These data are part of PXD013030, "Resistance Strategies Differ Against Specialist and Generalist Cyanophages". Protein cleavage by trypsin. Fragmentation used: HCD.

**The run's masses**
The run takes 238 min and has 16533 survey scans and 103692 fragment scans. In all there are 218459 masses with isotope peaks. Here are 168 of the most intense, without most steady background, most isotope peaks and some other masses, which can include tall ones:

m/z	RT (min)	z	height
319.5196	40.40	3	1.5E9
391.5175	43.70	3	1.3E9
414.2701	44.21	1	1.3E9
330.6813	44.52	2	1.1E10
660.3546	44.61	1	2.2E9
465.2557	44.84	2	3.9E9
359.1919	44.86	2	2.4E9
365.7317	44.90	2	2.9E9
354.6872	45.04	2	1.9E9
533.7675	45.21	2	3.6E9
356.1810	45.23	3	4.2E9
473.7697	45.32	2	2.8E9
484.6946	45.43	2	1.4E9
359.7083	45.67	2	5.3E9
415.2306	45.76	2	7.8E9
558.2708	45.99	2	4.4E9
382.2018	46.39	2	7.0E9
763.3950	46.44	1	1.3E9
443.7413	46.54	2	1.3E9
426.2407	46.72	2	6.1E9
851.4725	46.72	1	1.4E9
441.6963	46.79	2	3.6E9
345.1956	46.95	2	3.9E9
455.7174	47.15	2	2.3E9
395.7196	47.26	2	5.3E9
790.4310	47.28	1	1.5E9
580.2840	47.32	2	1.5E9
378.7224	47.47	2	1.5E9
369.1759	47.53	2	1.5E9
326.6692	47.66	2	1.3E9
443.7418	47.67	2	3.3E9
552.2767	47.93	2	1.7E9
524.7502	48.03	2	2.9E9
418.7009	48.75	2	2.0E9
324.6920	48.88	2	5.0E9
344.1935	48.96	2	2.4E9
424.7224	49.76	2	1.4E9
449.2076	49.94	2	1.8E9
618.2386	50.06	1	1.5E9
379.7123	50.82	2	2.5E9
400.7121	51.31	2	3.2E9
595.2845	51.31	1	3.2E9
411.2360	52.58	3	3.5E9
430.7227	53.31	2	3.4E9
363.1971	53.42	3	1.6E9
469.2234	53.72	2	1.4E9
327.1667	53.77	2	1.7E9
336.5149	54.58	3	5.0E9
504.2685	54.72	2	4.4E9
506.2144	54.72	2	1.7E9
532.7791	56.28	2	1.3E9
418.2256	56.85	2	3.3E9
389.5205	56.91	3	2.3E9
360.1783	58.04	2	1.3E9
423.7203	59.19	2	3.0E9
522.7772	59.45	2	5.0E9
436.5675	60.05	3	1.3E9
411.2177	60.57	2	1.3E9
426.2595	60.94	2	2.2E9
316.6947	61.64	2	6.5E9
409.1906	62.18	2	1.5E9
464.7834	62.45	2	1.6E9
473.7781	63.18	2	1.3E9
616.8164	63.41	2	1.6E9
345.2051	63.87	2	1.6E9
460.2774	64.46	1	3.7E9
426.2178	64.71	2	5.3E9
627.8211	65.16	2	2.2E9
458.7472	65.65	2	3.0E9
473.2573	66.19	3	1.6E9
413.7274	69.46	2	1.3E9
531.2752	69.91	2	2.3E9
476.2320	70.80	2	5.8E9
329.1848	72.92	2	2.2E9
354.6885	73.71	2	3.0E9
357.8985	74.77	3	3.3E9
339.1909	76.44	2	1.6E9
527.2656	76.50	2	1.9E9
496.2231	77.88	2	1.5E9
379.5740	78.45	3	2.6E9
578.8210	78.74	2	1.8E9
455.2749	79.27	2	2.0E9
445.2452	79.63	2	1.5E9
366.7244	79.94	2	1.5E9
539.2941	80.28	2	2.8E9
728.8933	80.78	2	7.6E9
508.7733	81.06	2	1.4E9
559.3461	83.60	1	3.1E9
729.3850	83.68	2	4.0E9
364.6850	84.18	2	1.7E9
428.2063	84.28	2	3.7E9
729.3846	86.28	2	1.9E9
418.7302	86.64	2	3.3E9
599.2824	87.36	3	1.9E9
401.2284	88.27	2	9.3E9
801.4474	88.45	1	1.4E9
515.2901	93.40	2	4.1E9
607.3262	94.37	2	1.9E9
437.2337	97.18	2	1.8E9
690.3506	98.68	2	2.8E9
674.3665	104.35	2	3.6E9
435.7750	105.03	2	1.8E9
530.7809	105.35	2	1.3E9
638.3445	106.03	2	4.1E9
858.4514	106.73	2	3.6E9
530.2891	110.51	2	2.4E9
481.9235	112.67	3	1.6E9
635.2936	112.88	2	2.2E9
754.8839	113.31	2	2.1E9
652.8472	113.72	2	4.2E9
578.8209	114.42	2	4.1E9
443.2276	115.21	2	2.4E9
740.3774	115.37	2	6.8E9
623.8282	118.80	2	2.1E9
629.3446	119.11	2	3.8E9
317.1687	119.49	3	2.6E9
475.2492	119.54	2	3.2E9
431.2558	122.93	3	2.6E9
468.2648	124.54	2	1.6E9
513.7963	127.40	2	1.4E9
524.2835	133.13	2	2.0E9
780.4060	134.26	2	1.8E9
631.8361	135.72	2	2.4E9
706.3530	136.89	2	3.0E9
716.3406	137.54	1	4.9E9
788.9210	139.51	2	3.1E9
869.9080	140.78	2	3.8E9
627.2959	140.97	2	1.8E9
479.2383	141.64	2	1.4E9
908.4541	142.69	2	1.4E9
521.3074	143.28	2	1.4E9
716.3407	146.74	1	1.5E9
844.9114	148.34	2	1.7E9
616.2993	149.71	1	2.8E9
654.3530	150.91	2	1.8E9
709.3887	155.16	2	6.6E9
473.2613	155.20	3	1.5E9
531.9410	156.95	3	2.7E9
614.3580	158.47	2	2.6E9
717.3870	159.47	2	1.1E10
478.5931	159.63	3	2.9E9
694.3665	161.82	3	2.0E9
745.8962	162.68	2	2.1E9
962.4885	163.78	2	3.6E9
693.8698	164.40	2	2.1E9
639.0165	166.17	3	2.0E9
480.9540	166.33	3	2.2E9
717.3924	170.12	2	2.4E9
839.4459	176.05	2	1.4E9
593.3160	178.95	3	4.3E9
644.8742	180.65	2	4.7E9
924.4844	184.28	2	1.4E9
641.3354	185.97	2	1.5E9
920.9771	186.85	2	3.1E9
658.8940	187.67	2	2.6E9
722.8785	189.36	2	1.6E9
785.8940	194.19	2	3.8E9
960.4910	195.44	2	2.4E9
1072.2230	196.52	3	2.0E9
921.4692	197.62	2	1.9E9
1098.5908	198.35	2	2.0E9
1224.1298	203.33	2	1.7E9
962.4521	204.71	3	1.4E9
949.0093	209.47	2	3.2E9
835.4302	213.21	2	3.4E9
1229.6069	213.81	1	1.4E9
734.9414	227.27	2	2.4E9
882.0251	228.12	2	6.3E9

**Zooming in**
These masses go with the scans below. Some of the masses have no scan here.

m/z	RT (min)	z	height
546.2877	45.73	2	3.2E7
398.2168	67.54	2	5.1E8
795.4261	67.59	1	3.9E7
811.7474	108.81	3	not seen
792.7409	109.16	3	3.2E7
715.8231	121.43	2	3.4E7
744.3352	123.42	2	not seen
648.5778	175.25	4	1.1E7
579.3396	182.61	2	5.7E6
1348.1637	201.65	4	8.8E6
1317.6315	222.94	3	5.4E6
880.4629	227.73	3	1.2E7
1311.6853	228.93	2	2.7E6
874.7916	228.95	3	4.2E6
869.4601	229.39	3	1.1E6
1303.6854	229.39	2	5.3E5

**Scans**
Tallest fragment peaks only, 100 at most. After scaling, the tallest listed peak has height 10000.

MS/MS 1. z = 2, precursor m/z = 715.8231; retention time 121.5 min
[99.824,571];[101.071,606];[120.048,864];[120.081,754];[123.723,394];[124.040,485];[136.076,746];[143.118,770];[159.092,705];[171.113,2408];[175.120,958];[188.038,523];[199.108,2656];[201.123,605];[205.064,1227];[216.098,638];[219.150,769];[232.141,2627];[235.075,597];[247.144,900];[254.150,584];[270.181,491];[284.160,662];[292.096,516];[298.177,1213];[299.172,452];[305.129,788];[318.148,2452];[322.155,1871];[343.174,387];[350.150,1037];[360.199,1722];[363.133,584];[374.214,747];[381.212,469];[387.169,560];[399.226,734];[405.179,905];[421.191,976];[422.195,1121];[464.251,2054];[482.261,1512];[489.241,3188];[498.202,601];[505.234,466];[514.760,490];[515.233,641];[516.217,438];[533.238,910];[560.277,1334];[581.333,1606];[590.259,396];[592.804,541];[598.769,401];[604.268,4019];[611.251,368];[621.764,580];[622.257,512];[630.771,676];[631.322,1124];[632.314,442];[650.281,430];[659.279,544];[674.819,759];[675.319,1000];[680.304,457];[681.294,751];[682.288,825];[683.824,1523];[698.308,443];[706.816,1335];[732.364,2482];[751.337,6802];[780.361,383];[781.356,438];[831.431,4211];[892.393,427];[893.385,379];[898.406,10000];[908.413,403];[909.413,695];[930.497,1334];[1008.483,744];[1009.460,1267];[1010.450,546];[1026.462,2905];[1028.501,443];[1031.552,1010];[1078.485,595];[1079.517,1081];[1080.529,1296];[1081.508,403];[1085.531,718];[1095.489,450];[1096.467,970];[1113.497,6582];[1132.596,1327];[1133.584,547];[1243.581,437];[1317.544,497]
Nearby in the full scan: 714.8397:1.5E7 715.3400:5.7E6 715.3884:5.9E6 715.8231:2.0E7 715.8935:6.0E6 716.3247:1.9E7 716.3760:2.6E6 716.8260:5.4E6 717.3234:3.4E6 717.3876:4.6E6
Peptide call: LGM(ox)SQFFDEQGR
Chance of being right: 0.99
Lower-ranked matches: none in contention
Fragment ions:
Q immonium	101.071
F immonium	120.081
a2	143.118
b2	171.113
y1	175.120
internal-GM(ox)	205.064
internal-SQ	216.098
y2	232.141
internal-M(ox)S	235.075
b3-CH4SO	254.150
internal-GM(ox)S	292.096
b3	318.148
y3-NH3	343.174
y3	360.199
internal-M(ox)SQ	363.133
b4-H2O	387.169
b4	405.179
y4	489.241
b5-H2O	515.233
b5-NH3	516.217
b5	533.238
y10-CH4SO++	598.769
y5	604.268
y10-H2O++	621.764
y10-NH3++	622.257
y10++	630.771
y11-H2O++	650.281
y11++	659.279
b6	680.304
parent-CH4SO++	683.824
parent-H2O++	706.816
y6	751.337
y7	898.406
y8	1026.462
y9-H2O	1095.489
y9-NH3	1096.467
y9	1113.497
y11	1317.544

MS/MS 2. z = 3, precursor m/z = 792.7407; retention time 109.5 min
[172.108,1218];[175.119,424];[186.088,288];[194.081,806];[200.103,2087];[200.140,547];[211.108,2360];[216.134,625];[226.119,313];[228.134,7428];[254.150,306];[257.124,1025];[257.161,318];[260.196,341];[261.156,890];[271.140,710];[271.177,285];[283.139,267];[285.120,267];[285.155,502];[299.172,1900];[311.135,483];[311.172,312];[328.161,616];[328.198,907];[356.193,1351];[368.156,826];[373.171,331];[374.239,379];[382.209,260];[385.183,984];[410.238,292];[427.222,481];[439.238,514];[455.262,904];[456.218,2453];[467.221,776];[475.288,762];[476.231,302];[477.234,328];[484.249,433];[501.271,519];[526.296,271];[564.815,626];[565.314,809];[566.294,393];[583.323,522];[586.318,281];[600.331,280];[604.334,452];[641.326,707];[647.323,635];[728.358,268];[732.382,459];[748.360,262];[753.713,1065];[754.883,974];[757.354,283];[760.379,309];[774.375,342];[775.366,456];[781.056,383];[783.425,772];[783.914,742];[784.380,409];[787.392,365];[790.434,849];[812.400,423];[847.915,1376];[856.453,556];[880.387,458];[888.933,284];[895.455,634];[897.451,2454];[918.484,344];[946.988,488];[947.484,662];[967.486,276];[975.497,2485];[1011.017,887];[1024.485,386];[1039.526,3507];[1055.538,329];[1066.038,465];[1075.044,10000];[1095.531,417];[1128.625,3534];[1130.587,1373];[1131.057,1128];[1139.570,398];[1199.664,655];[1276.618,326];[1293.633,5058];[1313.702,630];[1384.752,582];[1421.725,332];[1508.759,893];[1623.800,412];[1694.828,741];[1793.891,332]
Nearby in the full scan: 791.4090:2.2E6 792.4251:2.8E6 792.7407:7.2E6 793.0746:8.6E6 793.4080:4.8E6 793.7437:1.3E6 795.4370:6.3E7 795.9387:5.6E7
Peptide call: VQAGAGVVADSKPTAEYQETLNK
Chance of being right: 0.99
Lower-ranked matches: none in contention
Fragment ions:
internal-QA-CO	172.108
internal-GAG	186.088
internal-QA	200.103
a2	200.140
b2-NH3	211.108
internal-SK	216.134
b2	228.134
internal-QAG	257.124
y2	261.156
a3	271.177
internal-GAGV	285.155
b3	299.172
internal-QAGA	328.161
a4	328.198
b4	356.193
internal-VADS	373.171
y3	374.239
b6-NH3	467.221
y4	475.288
b6	484.249
b7-H2O	565.314
b7-NH3	566.294
b7	583.323
y5-H2O	586.318
y5	604.334
y11++	647.323
y6	732.382
y13++	754.883
y14++	812.400
y15++	847.915
y16-NH3++	888.933
y7	895.455
y16++	897.451
y17++	946.988
y17++ M+1	947.484
y18++	975.497
y19++	1011.017
y8	1024.485
y20++	1039.526
y21-H2O++	1066.038
y21++	1075.044
y9	1095.531
y11-NH3	1276.618
y11	1293.633
y12	1421.725
y13	1508.759
y14	1623.800
y15	1694.828
y16	1793.891

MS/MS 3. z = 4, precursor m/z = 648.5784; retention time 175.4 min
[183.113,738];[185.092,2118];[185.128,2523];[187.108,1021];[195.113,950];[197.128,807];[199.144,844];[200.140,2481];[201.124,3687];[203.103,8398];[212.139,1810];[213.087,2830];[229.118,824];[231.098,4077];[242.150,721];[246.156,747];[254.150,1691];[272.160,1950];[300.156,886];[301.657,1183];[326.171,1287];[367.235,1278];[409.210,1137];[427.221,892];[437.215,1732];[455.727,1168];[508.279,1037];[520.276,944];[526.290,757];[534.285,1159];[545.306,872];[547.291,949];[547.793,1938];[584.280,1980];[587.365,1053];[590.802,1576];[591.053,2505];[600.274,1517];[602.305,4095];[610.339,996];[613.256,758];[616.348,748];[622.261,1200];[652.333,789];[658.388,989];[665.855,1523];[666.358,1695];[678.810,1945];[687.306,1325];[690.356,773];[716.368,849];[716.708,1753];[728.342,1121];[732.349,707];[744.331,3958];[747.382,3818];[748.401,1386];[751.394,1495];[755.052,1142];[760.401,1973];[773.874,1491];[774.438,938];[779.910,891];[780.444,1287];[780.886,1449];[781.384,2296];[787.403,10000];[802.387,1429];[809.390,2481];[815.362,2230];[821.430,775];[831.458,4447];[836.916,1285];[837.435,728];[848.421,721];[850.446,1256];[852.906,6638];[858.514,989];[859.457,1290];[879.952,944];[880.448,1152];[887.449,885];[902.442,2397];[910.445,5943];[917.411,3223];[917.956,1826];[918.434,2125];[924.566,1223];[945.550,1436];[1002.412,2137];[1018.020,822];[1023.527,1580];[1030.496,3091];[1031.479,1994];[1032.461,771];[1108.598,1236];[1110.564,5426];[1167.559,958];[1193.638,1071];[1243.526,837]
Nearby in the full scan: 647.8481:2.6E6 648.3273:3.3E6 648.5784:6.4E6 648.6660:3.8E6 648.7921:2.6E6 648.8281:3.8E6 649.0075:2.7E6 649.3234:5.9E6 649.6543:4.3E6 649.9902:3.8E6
Peptide call: TEPDLTVKPDDVLHLDAEPSGWR selected as M+1
Chance of being right: 0.99
Lower-ranked matches: none in contention
Fragment ions:
a2	203.103
b2-H2O	213.087
b2	231.098
a3	300.156
y5++	301.657
internal-PDL	326.171
internal-PDLT	427.221
internal-HLDA	437.215
internal-PDLTV	526.290
y10++	584.280
y21++++	590.802
y21++++ M+1	591.053
y5	602.305
y12++	690.356
y19+++	716.708
y20+++	755.052
y21+++	787.403
y7	802.387
b15++	837.435
y8	917.411
y16++	917.956
y18++	1018.020
y9	1030.496
y10	1167.559

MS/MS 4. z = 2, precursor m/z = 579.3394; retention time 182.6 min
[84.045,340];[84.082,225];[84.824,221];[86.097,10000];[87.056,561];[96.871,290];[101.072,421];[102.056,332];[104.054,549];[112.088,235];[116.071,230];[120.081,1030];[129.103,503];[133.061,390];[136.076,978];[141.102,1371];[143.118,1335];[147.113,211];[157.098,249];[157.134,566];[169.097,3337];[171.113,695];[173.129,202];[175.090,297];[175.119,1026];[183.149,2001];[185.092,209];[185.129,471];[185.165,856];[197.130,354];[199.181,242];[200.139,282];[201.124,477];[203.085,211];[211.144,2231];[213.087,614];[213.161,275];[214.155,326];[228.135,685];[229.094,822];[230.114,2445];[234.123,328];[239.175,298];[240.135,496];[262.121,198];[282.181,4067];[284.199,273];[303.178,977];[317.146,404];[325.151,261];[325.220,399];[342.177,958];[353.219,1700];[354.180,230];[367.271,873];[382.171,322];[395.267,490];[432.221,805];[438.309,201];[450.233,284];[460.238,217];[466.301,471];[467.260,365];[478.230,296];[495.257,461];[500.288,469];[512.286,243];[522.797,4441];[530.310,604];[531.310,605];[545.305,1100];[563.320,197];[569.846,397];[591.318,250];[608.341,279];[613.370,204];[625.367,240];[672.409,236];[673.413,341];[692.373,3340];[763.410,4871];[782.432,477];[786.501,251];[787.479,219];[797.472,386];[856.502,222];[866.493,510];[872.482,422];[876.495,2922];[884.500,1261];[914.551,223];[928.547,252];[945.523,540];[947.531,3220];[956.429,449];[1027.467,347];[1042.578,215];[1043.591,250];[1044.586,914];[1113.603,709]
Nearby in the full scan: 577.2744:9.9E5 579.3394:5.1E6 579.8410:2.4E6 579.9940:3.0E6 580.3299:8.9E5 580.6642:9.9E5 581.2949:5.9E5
Peptide call: LPALAFIEGAR
Chance of being right: 0.99
Lower-ranked matches: none in contention
Fragment ions:
E-H2O immonium	84.045
L/I immonium	86.097
E immonium	102.056
R-NH3 immonium	112.088
F immonium	120.081
internal-PA-CO	141.102
internal-AL-CO	157.134
internal-PA	169.097
y1	175.119
a2	183.149
internal-AL	185.129
b2	211.144
b3	282.181
y3	303.178
internal-PALA	353.219
a4	367.271
b4	395.267
y4	432.221
a5	438.309
b5	466.301
internal-PALAF	500.288
y10++	522.797
y5	545.305
b6	613.370
y6	692.373
y7	763.410
y8	876.495
y9	947.531
y10	1044.586

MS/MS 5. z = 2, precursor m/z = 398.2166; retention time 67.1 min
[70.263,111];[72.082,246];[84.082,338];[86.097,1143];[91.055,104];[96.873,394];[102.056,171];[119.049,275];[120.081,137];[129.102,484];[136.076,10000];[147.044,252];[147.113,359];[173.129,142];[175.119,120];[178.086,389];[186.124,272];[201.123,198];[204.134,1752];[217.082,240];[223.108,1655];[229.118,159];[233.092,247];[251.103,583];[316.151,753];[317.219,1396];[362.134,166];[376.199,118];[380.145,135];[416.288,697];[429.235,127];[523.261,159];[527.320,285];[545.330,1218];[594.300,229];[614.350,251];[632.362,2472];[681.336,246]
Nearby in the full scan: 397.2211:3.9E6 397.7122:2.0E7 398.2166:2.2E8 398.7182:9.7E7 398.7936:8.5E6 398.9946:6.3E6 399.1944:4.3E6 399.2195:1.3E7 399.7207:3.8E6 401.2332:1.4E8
Peptide call: YSEVLGK
Chance of being right: 0.99
Lower-ranked matches: none in contention
Fragment ions:
V immonium	72.082
K-NH3 immonium	84.082
L/I immonium	86.097
E immonium	102.056
y1-H2O	129.102
Y immonium	136.076
y1	147.113
y2-H2O	186.124
internal-EV-CO	201.123
y2	204.134
internal-SE	217.082
a2	223.108
internal-EV	229.118
b2-H2O	233.092
b2	251.103
internal-SEV	316.151
y3	317.219
b3-H2O	362.134
b3	380.145
y4	416.288
internal-SEVL	429.235
y5-H2O	527.320
y5	545.330
y6-H2O	614.350
y6	632.362

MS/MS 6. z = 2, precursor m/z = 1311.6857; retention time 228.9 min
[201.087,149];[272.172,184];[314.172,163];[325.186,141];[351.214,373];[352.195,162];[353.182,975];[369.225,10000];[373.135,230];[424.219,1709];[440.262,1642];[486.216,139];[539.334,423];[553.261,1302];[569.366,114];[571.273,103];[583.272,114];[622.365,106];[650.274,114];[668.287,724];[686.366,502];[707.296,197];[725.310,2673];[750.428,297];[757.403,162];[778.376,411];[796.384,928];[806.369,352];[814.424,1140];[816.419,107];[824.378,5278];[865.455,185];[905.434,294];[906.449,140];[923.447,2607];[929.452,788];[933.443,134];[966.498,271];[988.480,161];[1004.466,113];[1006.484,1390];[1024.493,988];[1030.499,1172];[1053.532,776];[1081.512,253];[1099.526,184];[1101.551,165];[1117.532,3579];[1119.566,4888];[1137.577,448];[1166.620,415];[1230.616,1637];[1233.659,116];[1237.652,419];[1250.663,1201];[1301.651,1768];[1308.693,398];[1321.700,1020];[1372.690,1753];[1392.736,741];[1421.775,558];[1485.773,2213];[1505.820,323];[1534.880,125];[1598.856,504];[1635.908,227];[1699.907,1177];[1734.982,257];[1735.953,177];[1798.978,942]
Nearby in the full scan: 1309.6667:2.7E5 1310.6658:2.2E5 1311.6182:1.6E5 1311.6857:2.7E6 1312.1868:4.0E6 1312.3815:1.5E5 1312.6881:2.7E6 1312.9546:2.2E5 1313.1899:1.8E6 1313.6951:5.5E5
Peptide call: (pyro)-QQLAEDGVVTILAAISTDGAM(ox)VAPPR
Chance of being right: 0.90
Lower-ranked matches: none in contention
Fragment ions:
internal-AE	201.087
y2	272.172
internal-LAE	314.172
a3	325.186
y3-H2O	351.214
y3-NH3	352.195
b3	353.182
y3	369.225
internal-AEDG	373.135
b4	424.219
y4	440.262
y5	539.334
b5	553.261
y6-CH4SO	622.365
b6-H2O	650.274
b6	668.287
y6	686.366
b7-H2O	707.296
b7	725.310
y8-CH4SO	750.428
y7	757.403
a8	796.384
b8-H2O	806.369
y8	814.424
b8	824.378
y9-CH4SO	865.455
b9-H2O	905.434
b9	923.447
y9	929.452
y10-CH4SO	966.498
b10-H2O	1006.484
b10	1024.493
y10	1030.499
y11-CH4SO	1053.532
y11-H2O	1099.526
y11	1117.532
b11-H2O	1119.566
b11	1137.577
y12-CH4SO	1166.620
y12	1230.616
y13-CH4SO	1237.652
b12	1250.663
y13	1301.651
y14-CH4SO	1308.693
b13	1321.700
y14	1372.690
b14	1392.736
y15-CH4SO	1421.775
y15	1485.773
b15	1505.820
y16	1598.856
y17-CH4SO	1635.908
y17	1699.907
y18-CH4SO	1734.982
y18	1798.978

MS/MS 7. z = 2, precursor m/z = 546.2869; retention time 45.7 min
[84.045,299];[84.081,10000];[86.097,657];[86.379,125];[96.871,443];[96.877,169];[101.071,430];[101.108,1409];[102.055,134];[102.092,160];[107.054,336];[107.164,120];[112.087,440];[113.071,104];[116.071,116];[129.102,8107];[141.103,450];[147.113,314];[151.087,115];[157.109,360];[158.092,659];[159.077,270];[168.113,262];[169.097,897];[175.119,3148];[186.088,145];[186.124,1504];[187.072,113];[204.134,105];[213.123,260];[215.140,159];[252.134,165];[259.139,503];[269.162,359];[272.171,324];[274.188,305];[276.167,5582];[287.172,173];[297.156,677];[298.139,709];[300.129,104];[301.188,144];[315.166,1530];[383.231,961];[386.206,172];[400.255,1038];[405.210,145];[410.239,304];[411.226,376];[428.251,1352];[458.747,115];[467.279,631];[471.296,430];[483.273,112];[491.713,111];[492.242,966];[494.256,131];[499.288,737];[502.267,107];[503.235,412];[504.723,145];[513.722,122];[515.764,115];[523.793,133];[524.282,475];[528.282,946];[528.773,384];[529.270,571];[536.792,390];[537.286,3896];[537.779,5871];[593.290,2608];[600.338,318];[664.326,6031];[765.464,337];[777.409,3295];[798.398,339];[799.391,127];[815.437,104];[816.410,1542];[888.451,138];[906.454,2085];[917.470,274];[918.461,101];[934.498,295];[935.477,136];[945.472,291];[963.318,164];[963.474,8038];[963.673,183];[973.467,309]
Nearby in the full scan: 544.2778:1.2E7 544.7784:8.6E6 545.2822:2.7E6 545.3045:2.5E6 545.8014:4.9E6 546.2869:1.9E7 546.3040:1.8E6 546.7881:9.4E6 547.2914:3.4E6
Peptide call: KGEIATSETR
Chance of being right: 0.99
Lower-ranked matches: none in contention
Fragment ions:
E-H2O immonium	84.045
K-NH3 immonium	84.081
L/I immonium	86.097
a1	101.108
E immonium	102.055
R-NH3 immonium	112.087
y1-H2O	157.109
y1-NH3	158.092
internal-GE-CO	159.077
b2-H2O	168.113
b2-NH3	169.097
y1	175.119
b2	186.124
internal-GE	187.072
y2-NH3	259.139
y2	276.167
a3	287.172
b3-H2O	297.156
b3-NH3	298.139
b3	315.166
a4	400.255
y3	405.210
b4-H2O	410.239
b4-NH3	411.226
b4	428.251
a5	471.296
y4	492.242
b5	499.288
parent-H2O++	537.286
parent-NH3++	537.779
y5	593.290
b6	600.338
y6	664.326
y7	777.409
b8-H2O	798.398
b8-NH3	799.391
b8	816.410
y8-H2O	888.451
y8	906.454
y9-H2O	945.472
y9	963.474

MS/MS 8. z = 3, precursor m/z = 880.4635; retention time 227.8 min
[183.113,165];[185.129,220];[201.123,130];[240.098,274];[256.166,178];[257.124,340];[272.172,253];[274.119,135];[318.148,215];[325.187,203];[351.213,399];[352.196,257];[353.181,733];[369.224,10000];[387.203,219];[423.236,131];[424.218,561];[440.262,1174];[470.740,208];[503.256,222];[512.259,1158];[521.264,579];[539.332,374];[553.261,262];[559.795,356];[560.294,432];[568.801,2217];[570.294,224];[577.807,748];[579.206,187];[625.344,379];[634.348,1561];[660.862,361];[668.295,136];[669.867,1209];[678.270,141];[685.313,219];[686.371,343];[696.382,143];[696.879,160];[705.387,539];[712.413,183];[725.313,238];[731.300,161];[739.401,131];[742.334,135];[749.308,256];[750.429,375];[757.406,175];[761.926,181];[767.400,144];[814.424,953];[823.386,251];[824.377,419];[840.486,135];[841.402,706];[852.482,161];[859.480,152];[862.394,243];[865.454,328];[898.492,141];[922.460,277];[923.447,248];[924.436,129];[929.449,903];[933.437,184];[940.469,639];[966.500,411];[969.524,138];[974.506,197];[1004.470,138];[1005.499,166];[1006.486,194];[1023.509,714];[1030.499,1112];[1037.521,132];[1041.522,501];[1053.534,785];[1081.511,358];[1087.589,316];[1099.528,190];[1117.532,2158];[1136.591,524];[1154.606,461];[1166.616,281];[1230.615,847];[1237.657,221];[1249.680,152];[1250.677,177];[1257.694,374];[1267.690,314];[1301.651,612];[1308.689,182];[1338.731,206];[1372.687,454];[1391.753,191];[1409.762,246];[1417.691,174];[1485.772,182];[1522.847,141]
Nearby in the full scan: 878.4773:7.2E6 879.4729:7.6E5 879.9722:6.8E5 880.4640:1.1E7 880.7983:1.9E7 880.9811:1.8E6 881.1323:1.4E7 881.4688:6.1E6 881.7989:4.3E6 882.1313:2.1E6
Relative to scan 6, this peptide measures about 17.01 Da heavier. Recurring here: that scan's y8, y9, y10, y11, y12, y13, y14 and y15. Moved by the same mass: that scan's b6 to 685.313, b7 to 742.334, b8 to 841.402, b9 to 940.469, b10 to 1041.522.
Peptide call: QQLAEDGVVTILAAISTDGAM(ox)VAPPR
Chance of being right: 0.99
Lower-ranked matches: none in contention
Fragment ions:
internal-VT-H2O	183.113
internal-LA	185.129
internal-VT	201.123
b2-NH3	240.098
internal-GVV	256.166
b2	257.124
y2	272.172
internal-AM(ox)V	318.148
y3-H2O	351.213
b3-H2O	352.196
b3-NH3	353.181
y3	369.224
b4-H2O	423.236
b4-NH3	424.218
y4	440.262
y5	539.332
b5-NH3	553.261
b5	570.294
b6-NH3	668.295
b6	685.313
y6	686.371
b7-NH3	725.313
b7	742.334
y8-CH4SO	750.429
y7	757.406
y8	814.424
b8-H2O	823.386
b8-NH3	824.377
b8	841.402
y9-CH4SO	865.454
b9-H2O	922.460
b9-NH3	923.447
y9	929.449
b9	940.469
y10-CH4SO	966.500
y20-NH3++	969.524
b10-H2O	1023.509
y10	1030.499
b10	1041.522
y11-CH4SO	1053.534
y11-H2O	1099.528
y11	1117.532
b11-H2O	1136.591
b11	1154.606
y12-CH4SO	1166.616
y12	1230.615
y13-CH4SO	1237.657
b12-H2O	1249.680
b12-H2O M+1	1250.677
b12	1267.690
y13	1301.651
y14-CH4SO	1308.689
b13	1338.731
y14	1372.687
b14-H2O	1391.753
b14	1409.762
y15	1485.772
b15	1522.847

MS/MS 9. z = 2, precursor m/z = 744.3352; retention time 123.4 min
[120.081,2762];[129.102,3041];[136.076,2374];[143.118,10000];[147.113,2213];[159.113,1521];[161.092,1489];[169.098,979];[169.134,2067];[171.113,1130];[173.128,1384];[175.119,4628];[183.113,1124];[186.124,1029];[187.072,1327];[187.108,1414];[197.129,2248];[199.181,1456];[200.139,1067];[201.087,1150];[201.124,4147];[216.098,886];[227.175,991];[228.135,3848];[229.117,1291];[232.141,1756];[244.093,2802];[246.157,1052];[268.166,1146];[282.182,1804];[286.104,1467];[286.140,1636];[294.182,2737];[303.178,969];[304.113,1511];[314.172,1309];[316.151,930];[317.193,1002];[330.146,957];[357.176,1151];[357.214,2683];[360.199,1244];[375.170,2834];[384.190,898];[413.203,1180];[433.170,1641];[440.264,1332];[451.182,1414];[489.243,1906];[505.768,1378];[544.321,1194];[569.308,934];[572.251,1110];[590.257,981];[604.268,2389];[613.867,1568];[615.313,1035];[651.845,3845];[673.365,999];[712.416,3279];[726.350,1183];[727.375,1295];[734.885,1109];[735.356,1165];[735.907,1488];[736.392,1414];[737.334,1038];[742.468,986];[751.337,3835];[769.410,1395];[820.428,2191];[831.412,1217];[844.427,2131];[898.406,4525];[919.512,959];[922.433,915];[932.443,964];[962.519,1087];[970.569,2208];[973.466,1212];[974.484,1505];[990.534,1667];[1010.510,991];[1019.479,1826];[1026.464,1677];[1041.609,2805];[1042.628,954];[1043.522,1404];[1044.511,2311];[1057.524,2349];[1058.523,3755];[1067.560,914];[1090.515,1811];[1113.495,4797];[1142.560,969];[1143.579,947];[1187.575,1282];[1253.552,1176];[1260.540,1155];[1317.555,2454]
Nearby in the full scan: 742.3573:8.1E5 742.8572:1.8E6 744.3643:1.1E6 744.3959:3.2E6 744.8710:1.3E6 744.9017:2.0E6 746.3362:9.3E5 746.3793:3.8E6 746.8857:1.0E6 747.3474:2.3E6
Against scan 1, the neutral mass is about 57.02 Da heavier. Recurring here: scan 1's y3, y4, y5, y6, y7, y8, y9 and y11. Moved by the same mass: scan 1's b2 to 228.135, b3 to 375.170, b5 to 590.257, b6 to 737.334.
Peptide call: (cam)-LGM(ox)SQFFDEQGR
Chance of being right: 0.90
Lower-ranked matches: none in contention
Fragment ions:
F immonium	120.081
a1	143.118
b1	171.113
y1	175.119
a2	200.139
b2	228.135
y2	232.141
y3	360.199
b3	375.170
y4	489.243
b5-H2O	572.251
b5	590.257
y5	604.268
b6	737.334
y6	751.337
y7	898.406
y8	1026.464
y9	1113.495
y11-CH4SO	1253.552
y10	1260.540
y11	1317.555

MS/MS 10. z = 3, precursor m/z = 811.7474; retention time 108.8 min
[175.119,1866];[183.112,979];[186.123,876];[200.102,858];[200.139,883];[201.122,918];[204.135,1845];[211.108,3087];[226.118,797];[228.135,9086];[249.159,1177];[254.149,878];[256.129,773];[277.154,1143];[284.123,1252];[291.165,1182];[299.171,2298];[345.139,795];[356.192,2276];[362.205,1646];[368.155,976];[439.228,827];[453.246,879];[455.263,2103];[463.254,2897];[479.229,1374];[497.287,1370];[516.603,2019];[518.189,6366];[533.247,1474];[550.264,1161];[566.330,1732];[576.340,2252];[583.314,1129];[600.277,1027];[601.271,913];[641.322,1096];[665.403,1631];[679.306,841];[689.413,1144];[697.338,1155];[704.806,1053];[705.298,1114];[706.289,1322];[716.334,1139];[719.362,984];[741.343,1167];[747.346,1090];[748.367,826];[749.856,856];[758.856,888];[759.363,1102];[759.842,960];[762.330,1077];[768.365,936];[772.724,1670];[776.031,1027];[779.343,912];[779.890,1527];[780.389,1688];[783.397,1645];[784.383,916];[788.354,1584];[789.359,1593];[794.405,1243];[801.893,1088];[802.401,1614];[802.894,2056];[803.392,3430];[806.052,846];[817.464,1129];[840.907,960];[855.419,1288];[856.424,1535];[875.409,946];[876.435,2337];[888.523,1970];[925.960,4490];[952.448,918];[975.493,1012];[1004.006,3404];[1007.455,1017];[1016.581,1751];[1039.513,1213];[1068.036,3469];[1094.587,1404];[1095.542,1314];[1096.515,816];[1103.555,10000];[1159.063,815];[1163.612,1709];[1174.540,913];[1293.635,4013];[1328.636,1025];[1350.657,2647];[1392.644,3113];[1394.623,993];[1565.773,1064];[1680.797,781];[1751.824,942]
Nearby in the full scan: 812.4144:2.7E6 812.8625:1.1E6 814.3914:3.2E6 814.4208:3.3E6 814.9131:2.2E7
Against scan 2, the neutral mass is about 57.02 Da heavier. The peaks in common include that scan's b2, b3, b4, b7, y9 and y11. Shifted by that mass, divided by the ion's charge: that scan's y13 to 1565.773, y13++ to 783.397, y14 to 1680.797, y14++ to 840.907, y15 to 1751.824.
Peptide call: VQAGAGVVADSK(cam)PTAEYQETLNK
Chance of being right: 0.65
Lower-ranked matches: VQAGAGVVADSKPTAEYQETLNK(cam) (confidence 0.05)
These differ only in where the modification sits.
Fragment ions (best match):
internal-AGA	200.102
a2	200.139
b2-NH3	211.108
b2	228.135
b3	299.171
b4	356.192
y7-H2O++	439.228
internal-K(cam)PTA	455.263
b7	583.314
y13++	783.397
y14++	840.907
y15++	876.435
y16++	925.960
y17++	975.493
y18++	1004.006
y8-NH3	1007.455
y19++	1039.513
y20++	1068.036
y9	1095.542
y21++	1103.555
y22-NH3++	1159.063
y11	1293.635
y13	1565.773
y14	1680.797
y15	1751.824

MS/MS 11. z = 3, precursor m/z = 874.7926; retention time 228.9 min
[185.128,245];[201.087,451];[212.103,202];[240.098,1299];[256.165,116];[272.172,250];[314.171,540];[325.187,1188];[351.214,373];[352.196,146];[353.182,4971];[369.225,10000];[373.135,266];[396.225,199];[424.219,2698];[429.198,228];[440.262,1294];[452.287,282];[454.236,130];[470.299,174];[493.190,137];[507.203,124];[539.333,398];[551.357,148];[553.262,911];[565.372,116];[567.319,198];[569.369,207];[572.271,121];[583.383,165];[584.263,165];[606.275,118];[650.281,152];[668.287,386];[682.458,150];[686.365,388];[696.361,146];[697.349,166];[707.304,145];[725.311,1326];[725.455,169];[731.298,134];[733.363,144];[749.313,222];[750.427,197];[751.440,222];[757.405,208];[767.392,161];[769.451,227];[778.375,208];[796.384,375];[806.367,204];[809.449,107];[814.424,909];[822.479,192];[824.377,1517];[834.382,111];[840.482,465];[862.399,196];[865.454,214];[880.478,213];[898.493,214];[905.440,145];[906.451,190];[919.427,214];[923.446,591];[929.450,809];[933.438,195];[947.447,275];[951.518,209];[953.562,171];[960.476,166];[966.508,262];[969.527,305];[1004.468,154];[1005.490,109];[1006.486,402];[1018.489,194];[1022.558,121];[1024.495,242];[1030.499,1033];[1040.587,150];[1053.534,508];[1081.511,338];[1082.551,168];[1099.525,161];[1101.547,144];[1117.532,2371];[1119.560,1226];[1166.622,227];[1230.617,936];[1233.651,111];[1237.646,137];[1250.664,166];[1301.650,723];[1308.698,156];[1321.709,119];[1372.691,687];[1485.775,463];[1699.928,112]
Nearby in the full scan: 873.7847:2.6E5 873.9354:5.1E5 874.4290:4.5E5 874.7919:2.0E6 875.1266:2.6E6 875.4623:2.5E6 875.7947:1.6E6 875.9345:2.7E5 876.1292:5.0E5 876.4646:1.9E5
Same neutral mass as scan 6, in a different charge state and at about the same time. The peaks in common include scan 6's y8, y9, y10, y11, y12, y13, y14 and y15.
Peptide call: (pyro)-QQLAEDGVVTILAAISTDGAM(ox)VAPPR
Chance of being right: 0.90
Lower-ranked matches: none in contention
Fragment ions:
internal-LA	185.128
internal-AE	201.087
a2	212.103
b2	240.098
internal-GVV	256.165
y2	272.172
internal-LAE	314.171
a3	325.187
y3-H2O	351.214
y3-NH3	352.196
b3	353.182
y3	369.225
internal-AEDG	373.135
a4	396.225
b4	424.219
internal-LAED	429.198
y4	440.262
y5	539.333
b5	553.262
b6-H2O	650.281
b6	668.287
y6	686.365
b7-H2O	707.304
b7	725.311
y8-CH4SO	750.427
y7	757.405
a8	796.384
b8-H2O	806.367
y8	814.424
b8	824.377
y9-CH4SO	865.454
b9-H2O	905.440
b9	923.446
y9	929.450
y20-NH3++	969.527
b10-H2O	1006.486
b10	1024.495
y10	1030.499
y11-CH4SO	1053.534
y11-H2O	1099.525
y11	1117.532
b11-H2O	1119.560
y12-CH4SO	1166.622
y12	1230.617
y13-CH4SO	1237.646
b12	1250.664
y13	1301.650
y14-CH4SO	1308.698
b13	1321.709
y14	1372.691
y15	1485.775

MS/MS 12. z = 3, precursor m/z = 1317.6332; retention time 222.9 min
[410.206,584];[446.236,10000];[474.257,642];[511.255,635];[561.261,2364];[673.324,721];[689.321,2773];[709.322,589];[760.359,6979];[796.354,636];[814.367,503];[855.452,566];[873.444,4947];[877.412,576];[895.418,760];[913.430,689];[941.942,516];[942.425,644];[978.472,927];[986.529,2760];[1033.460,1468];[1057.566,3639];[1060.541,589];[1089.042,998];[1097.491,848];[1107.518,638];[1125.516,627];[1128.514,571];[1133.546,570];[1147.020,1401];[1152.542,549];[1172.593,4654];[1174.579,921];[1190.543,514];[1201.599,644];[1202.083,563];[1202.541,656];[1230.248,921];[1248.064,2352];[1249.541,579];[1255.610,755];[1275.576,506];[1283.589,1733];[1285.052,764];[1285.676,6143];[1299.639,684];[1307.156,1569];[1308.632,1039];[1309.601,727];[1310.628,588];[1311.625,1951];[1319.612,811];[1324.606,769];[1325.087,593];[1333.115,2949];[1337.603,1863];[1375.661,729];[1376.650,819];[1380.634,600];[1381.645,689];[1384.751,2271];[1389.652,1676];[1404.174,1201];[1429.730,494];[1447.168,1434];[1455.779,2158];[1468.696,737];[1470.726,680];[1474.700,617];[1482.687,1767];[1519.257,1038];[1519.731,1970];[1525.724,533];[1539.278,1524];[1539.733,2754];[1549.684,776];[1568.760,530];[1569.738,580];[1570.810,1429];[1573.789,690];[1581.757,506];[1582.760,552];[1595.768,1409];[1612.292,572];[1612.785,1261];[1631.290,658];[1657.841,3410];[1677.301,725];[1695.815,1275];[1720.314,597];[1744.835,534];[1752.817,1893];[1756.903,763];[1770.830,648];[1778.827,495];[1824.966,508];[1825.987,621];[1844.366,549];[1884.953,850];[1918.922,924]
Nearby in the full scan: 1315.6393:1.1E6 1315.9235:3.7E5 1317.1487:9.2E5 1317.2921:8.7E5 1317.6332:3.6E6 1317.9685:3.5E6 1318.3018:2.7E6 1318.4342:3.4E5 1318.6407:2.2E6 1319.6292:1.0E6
Peptide call: YVFTSESVTEGHPDKIC(cam)DQVSDAVLDALLAQDPSSR selected as M+1
Chance of being right: 0.99
Lower-ranked matches: none in contention
Fragment ions:
b3	410.206
y4	446.236
b4	511.255
y5	561.261
y6	689.321
b6-H2O	709.322
y7	760.359
b7-H2O	796.354
b7	814.367
y8	873.444
b8-H2O	895.418
b8	913.430
y9	986.529
b18++	1033.460
y10	1057.566
b19++	1097.491
b10-H2O	1125.516
b20++	1147.020
y11	1172.593
b21++	1190.543
b22++	1248.064
b23++	1283.589
y12	1285.676
y24++	1307.156
a12	1309.601
parent-NH3+++	1311.625
b12-H2O	1319.612
b24-NH3++	1324.606
b24++	1333.115
b12	1337.603
y25++	1375.661
b25-H2O++	1380.634
y13	1384.751
b25++	1389.652
y26++	1404.174
b26++	1447.168
y14	1455.779
y27++	1468.696
b27++	1482.687
y28++	1519.257
b14	1549.684
y29++	1568.760
y15	1570.810
b29++	1595.768
y30++	1612.292
y30++ M+1	1612.785
b30++	1631.290
y16	1657.841
y32++	1720.314
b32++	1752.817
y17	1756.903
y33++	1770.830
y34++	1844.366
y18	1884.953

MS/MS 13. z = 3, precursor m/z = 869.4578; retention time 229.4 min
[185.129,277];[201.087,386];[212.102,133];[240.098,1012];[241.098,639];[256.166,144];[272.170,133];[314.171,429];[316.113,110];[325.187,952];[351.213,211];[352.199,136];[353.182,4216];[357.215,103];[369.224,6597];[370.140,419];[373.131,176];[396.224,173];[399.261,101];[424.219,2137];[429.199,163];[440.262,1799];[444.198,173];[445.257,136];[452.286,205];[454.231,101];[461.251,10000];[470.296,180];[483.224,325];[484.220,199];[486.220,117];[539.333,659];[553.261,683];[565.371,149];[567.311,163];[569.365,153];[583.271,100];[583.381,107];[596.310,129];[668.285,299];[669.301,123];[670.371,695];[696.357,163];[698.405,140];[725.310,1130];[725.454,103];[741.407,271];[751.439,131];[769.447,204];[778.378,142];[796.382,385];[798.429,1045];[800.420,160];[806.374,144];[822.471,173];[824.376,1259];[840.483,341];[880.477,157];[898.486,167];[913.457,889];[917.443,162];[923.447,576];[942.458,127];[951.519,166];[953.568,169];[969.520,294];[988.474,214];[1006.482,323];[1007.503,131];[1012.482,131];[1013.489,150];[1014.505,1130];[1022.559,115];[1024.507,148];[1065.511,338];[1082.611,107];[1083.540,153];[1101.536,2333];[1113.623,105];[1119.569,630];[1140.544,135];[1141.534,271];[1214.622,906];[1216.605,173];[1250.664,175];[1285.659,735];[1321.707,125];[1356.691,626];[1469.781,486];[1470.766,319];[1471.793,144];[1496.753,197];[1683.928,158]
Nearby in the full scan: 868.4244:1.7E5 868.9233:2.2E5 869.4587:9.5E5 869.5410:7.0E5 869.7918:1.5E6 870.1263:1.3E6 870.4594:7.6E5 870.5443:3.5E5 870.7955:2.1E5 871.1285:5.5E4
Compared with scan 11, this peptide measures about 16.00 Da lighter. The peaks in common include that scan's b8, b9, b12, b13, y2, y3, y4 and y5. Shifted by that mass: scan 11's y6 to 670.371, y7 to 741.407, y8 to 798.429, y9 to 913.457, y10 to 1014.505.
Peptide call: (pyro)-QQLAEDGVVTILAAISTDGAMVAPPR
Chance of being right: 0.99
Lower-ranked matches: none in contention
Fragment ions:
internal-LA	185.129
internal-AE	201.087
a2	212.102
b2	240.098
internal-GVV	256.166
y2	272.170
internal-LAE	314.171
internal-AED	316.113
a3	325.187
y3-H2O	351.213
y3-NH3	352.199
b3	353.182
internal-GVVT	357.215
y3	369.224
a4	396.224
internal-TILA	399.261
b4	424.219
internal-LAED	429.199
y4	440.262
y5	539.333
b5	553.261
b6	668.285
y6	670.371
b7	725.310
y7	741.407
a8	796.382
y8	798.429
b8-H2O	806.374
b8	824.376
y9	913.457
b9	923.447
b10-H2O	1006.482
y10	1014.505
y11	1101.536
b11-H2O	1119.569
y12	1214.622
b12	1250.664
y13	1285.659
b13	1321.707
y14	1356.691
y15	1469.781

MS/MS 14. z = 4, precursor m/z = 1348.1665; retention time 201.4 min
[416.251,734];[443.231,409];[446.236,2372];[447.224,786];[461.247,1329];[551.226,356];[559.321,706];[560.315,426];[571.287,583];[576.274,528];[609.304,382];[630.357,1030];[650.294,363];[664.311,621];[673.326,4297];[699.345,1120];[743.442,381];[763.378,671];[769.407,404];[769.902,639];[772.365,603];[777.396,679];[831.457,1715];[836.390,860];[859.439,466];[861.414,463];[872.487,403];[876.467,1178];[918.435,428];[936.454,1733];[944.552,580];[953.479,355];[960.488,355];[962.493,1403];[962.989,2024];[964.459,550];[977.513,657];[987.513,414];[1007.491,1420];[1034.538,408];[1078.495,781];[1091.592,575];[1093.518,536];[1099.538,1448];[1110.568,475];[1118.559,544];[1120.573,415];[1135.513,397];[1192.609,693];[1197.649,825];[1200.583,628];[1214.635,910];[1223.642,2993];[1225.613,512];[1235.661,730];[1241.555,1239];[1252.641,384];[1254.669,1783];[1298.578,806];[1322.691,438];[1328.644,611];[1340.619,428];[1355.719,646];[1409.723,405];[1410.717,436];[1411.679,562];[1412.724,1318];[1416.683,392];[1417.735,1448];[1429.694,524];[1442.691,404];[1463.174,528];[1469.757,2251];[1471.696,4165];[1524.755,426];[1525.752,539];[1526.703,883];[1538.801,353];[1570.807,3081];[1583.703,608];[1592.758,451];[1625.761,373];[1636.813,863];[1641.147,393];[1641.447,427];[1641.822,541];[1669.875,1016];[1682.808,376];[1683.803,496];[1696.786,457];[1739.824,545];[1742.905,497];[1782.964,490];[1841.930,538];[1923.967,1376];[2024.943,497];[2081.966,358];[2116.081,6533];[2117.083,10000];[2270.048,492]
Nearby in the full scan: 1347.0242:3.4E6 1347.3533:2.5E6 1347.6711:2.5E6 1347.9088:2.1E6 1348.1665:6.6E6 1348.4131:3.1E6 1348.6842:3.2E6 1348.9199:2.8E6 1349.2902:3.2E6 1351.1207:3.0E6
Peptide call: no confident match

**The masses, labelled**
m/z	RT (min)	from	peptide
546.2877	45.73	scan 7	KGEIATSETR
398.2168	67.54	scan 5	YSEVLGK
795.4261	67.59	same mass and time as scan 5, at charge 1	YSEVLGK
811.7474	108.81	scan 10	VQAGAGVVADSK(cam)PTAEYQETLNK (uncertain)
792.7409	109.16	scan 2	VQAGAGVVADSKPTAEYQETLNK
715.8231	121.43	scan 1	LGM(ox)SQFFDEQGR
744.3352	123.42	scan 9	(cam)-LGM(ox)SQFFDEQGR
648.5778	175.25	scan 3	TEPDLTVKPDDVLHLDAEPSGWR selected as M+1
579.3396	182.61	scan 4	LPALAFIEGAR
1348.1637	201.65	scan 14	unknown
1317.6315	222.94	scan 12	YVFTSESVTEGHPDKIC(cam)DQVSDAVLDALLAQDPSSR selected as M+1
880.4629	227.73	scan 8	QQLAEDGVVTILAAISTDGAM(ox)VAPPR
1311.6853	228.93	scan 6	(pyro)-QQLAEDGVVTILAAISTDGAM(ox)VAPPR
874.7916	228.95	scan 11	(pyro)-QQLAEDGVVTILAAISTDGAM(ox)VAPPR
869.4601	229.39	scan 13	(pyro)-QQLAEDGVVTILAAISTDGAMVAPPR
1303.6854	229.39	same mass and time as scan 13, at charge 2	(pyro)-QQLAEDGVVTILAAISTDGAMVAPPR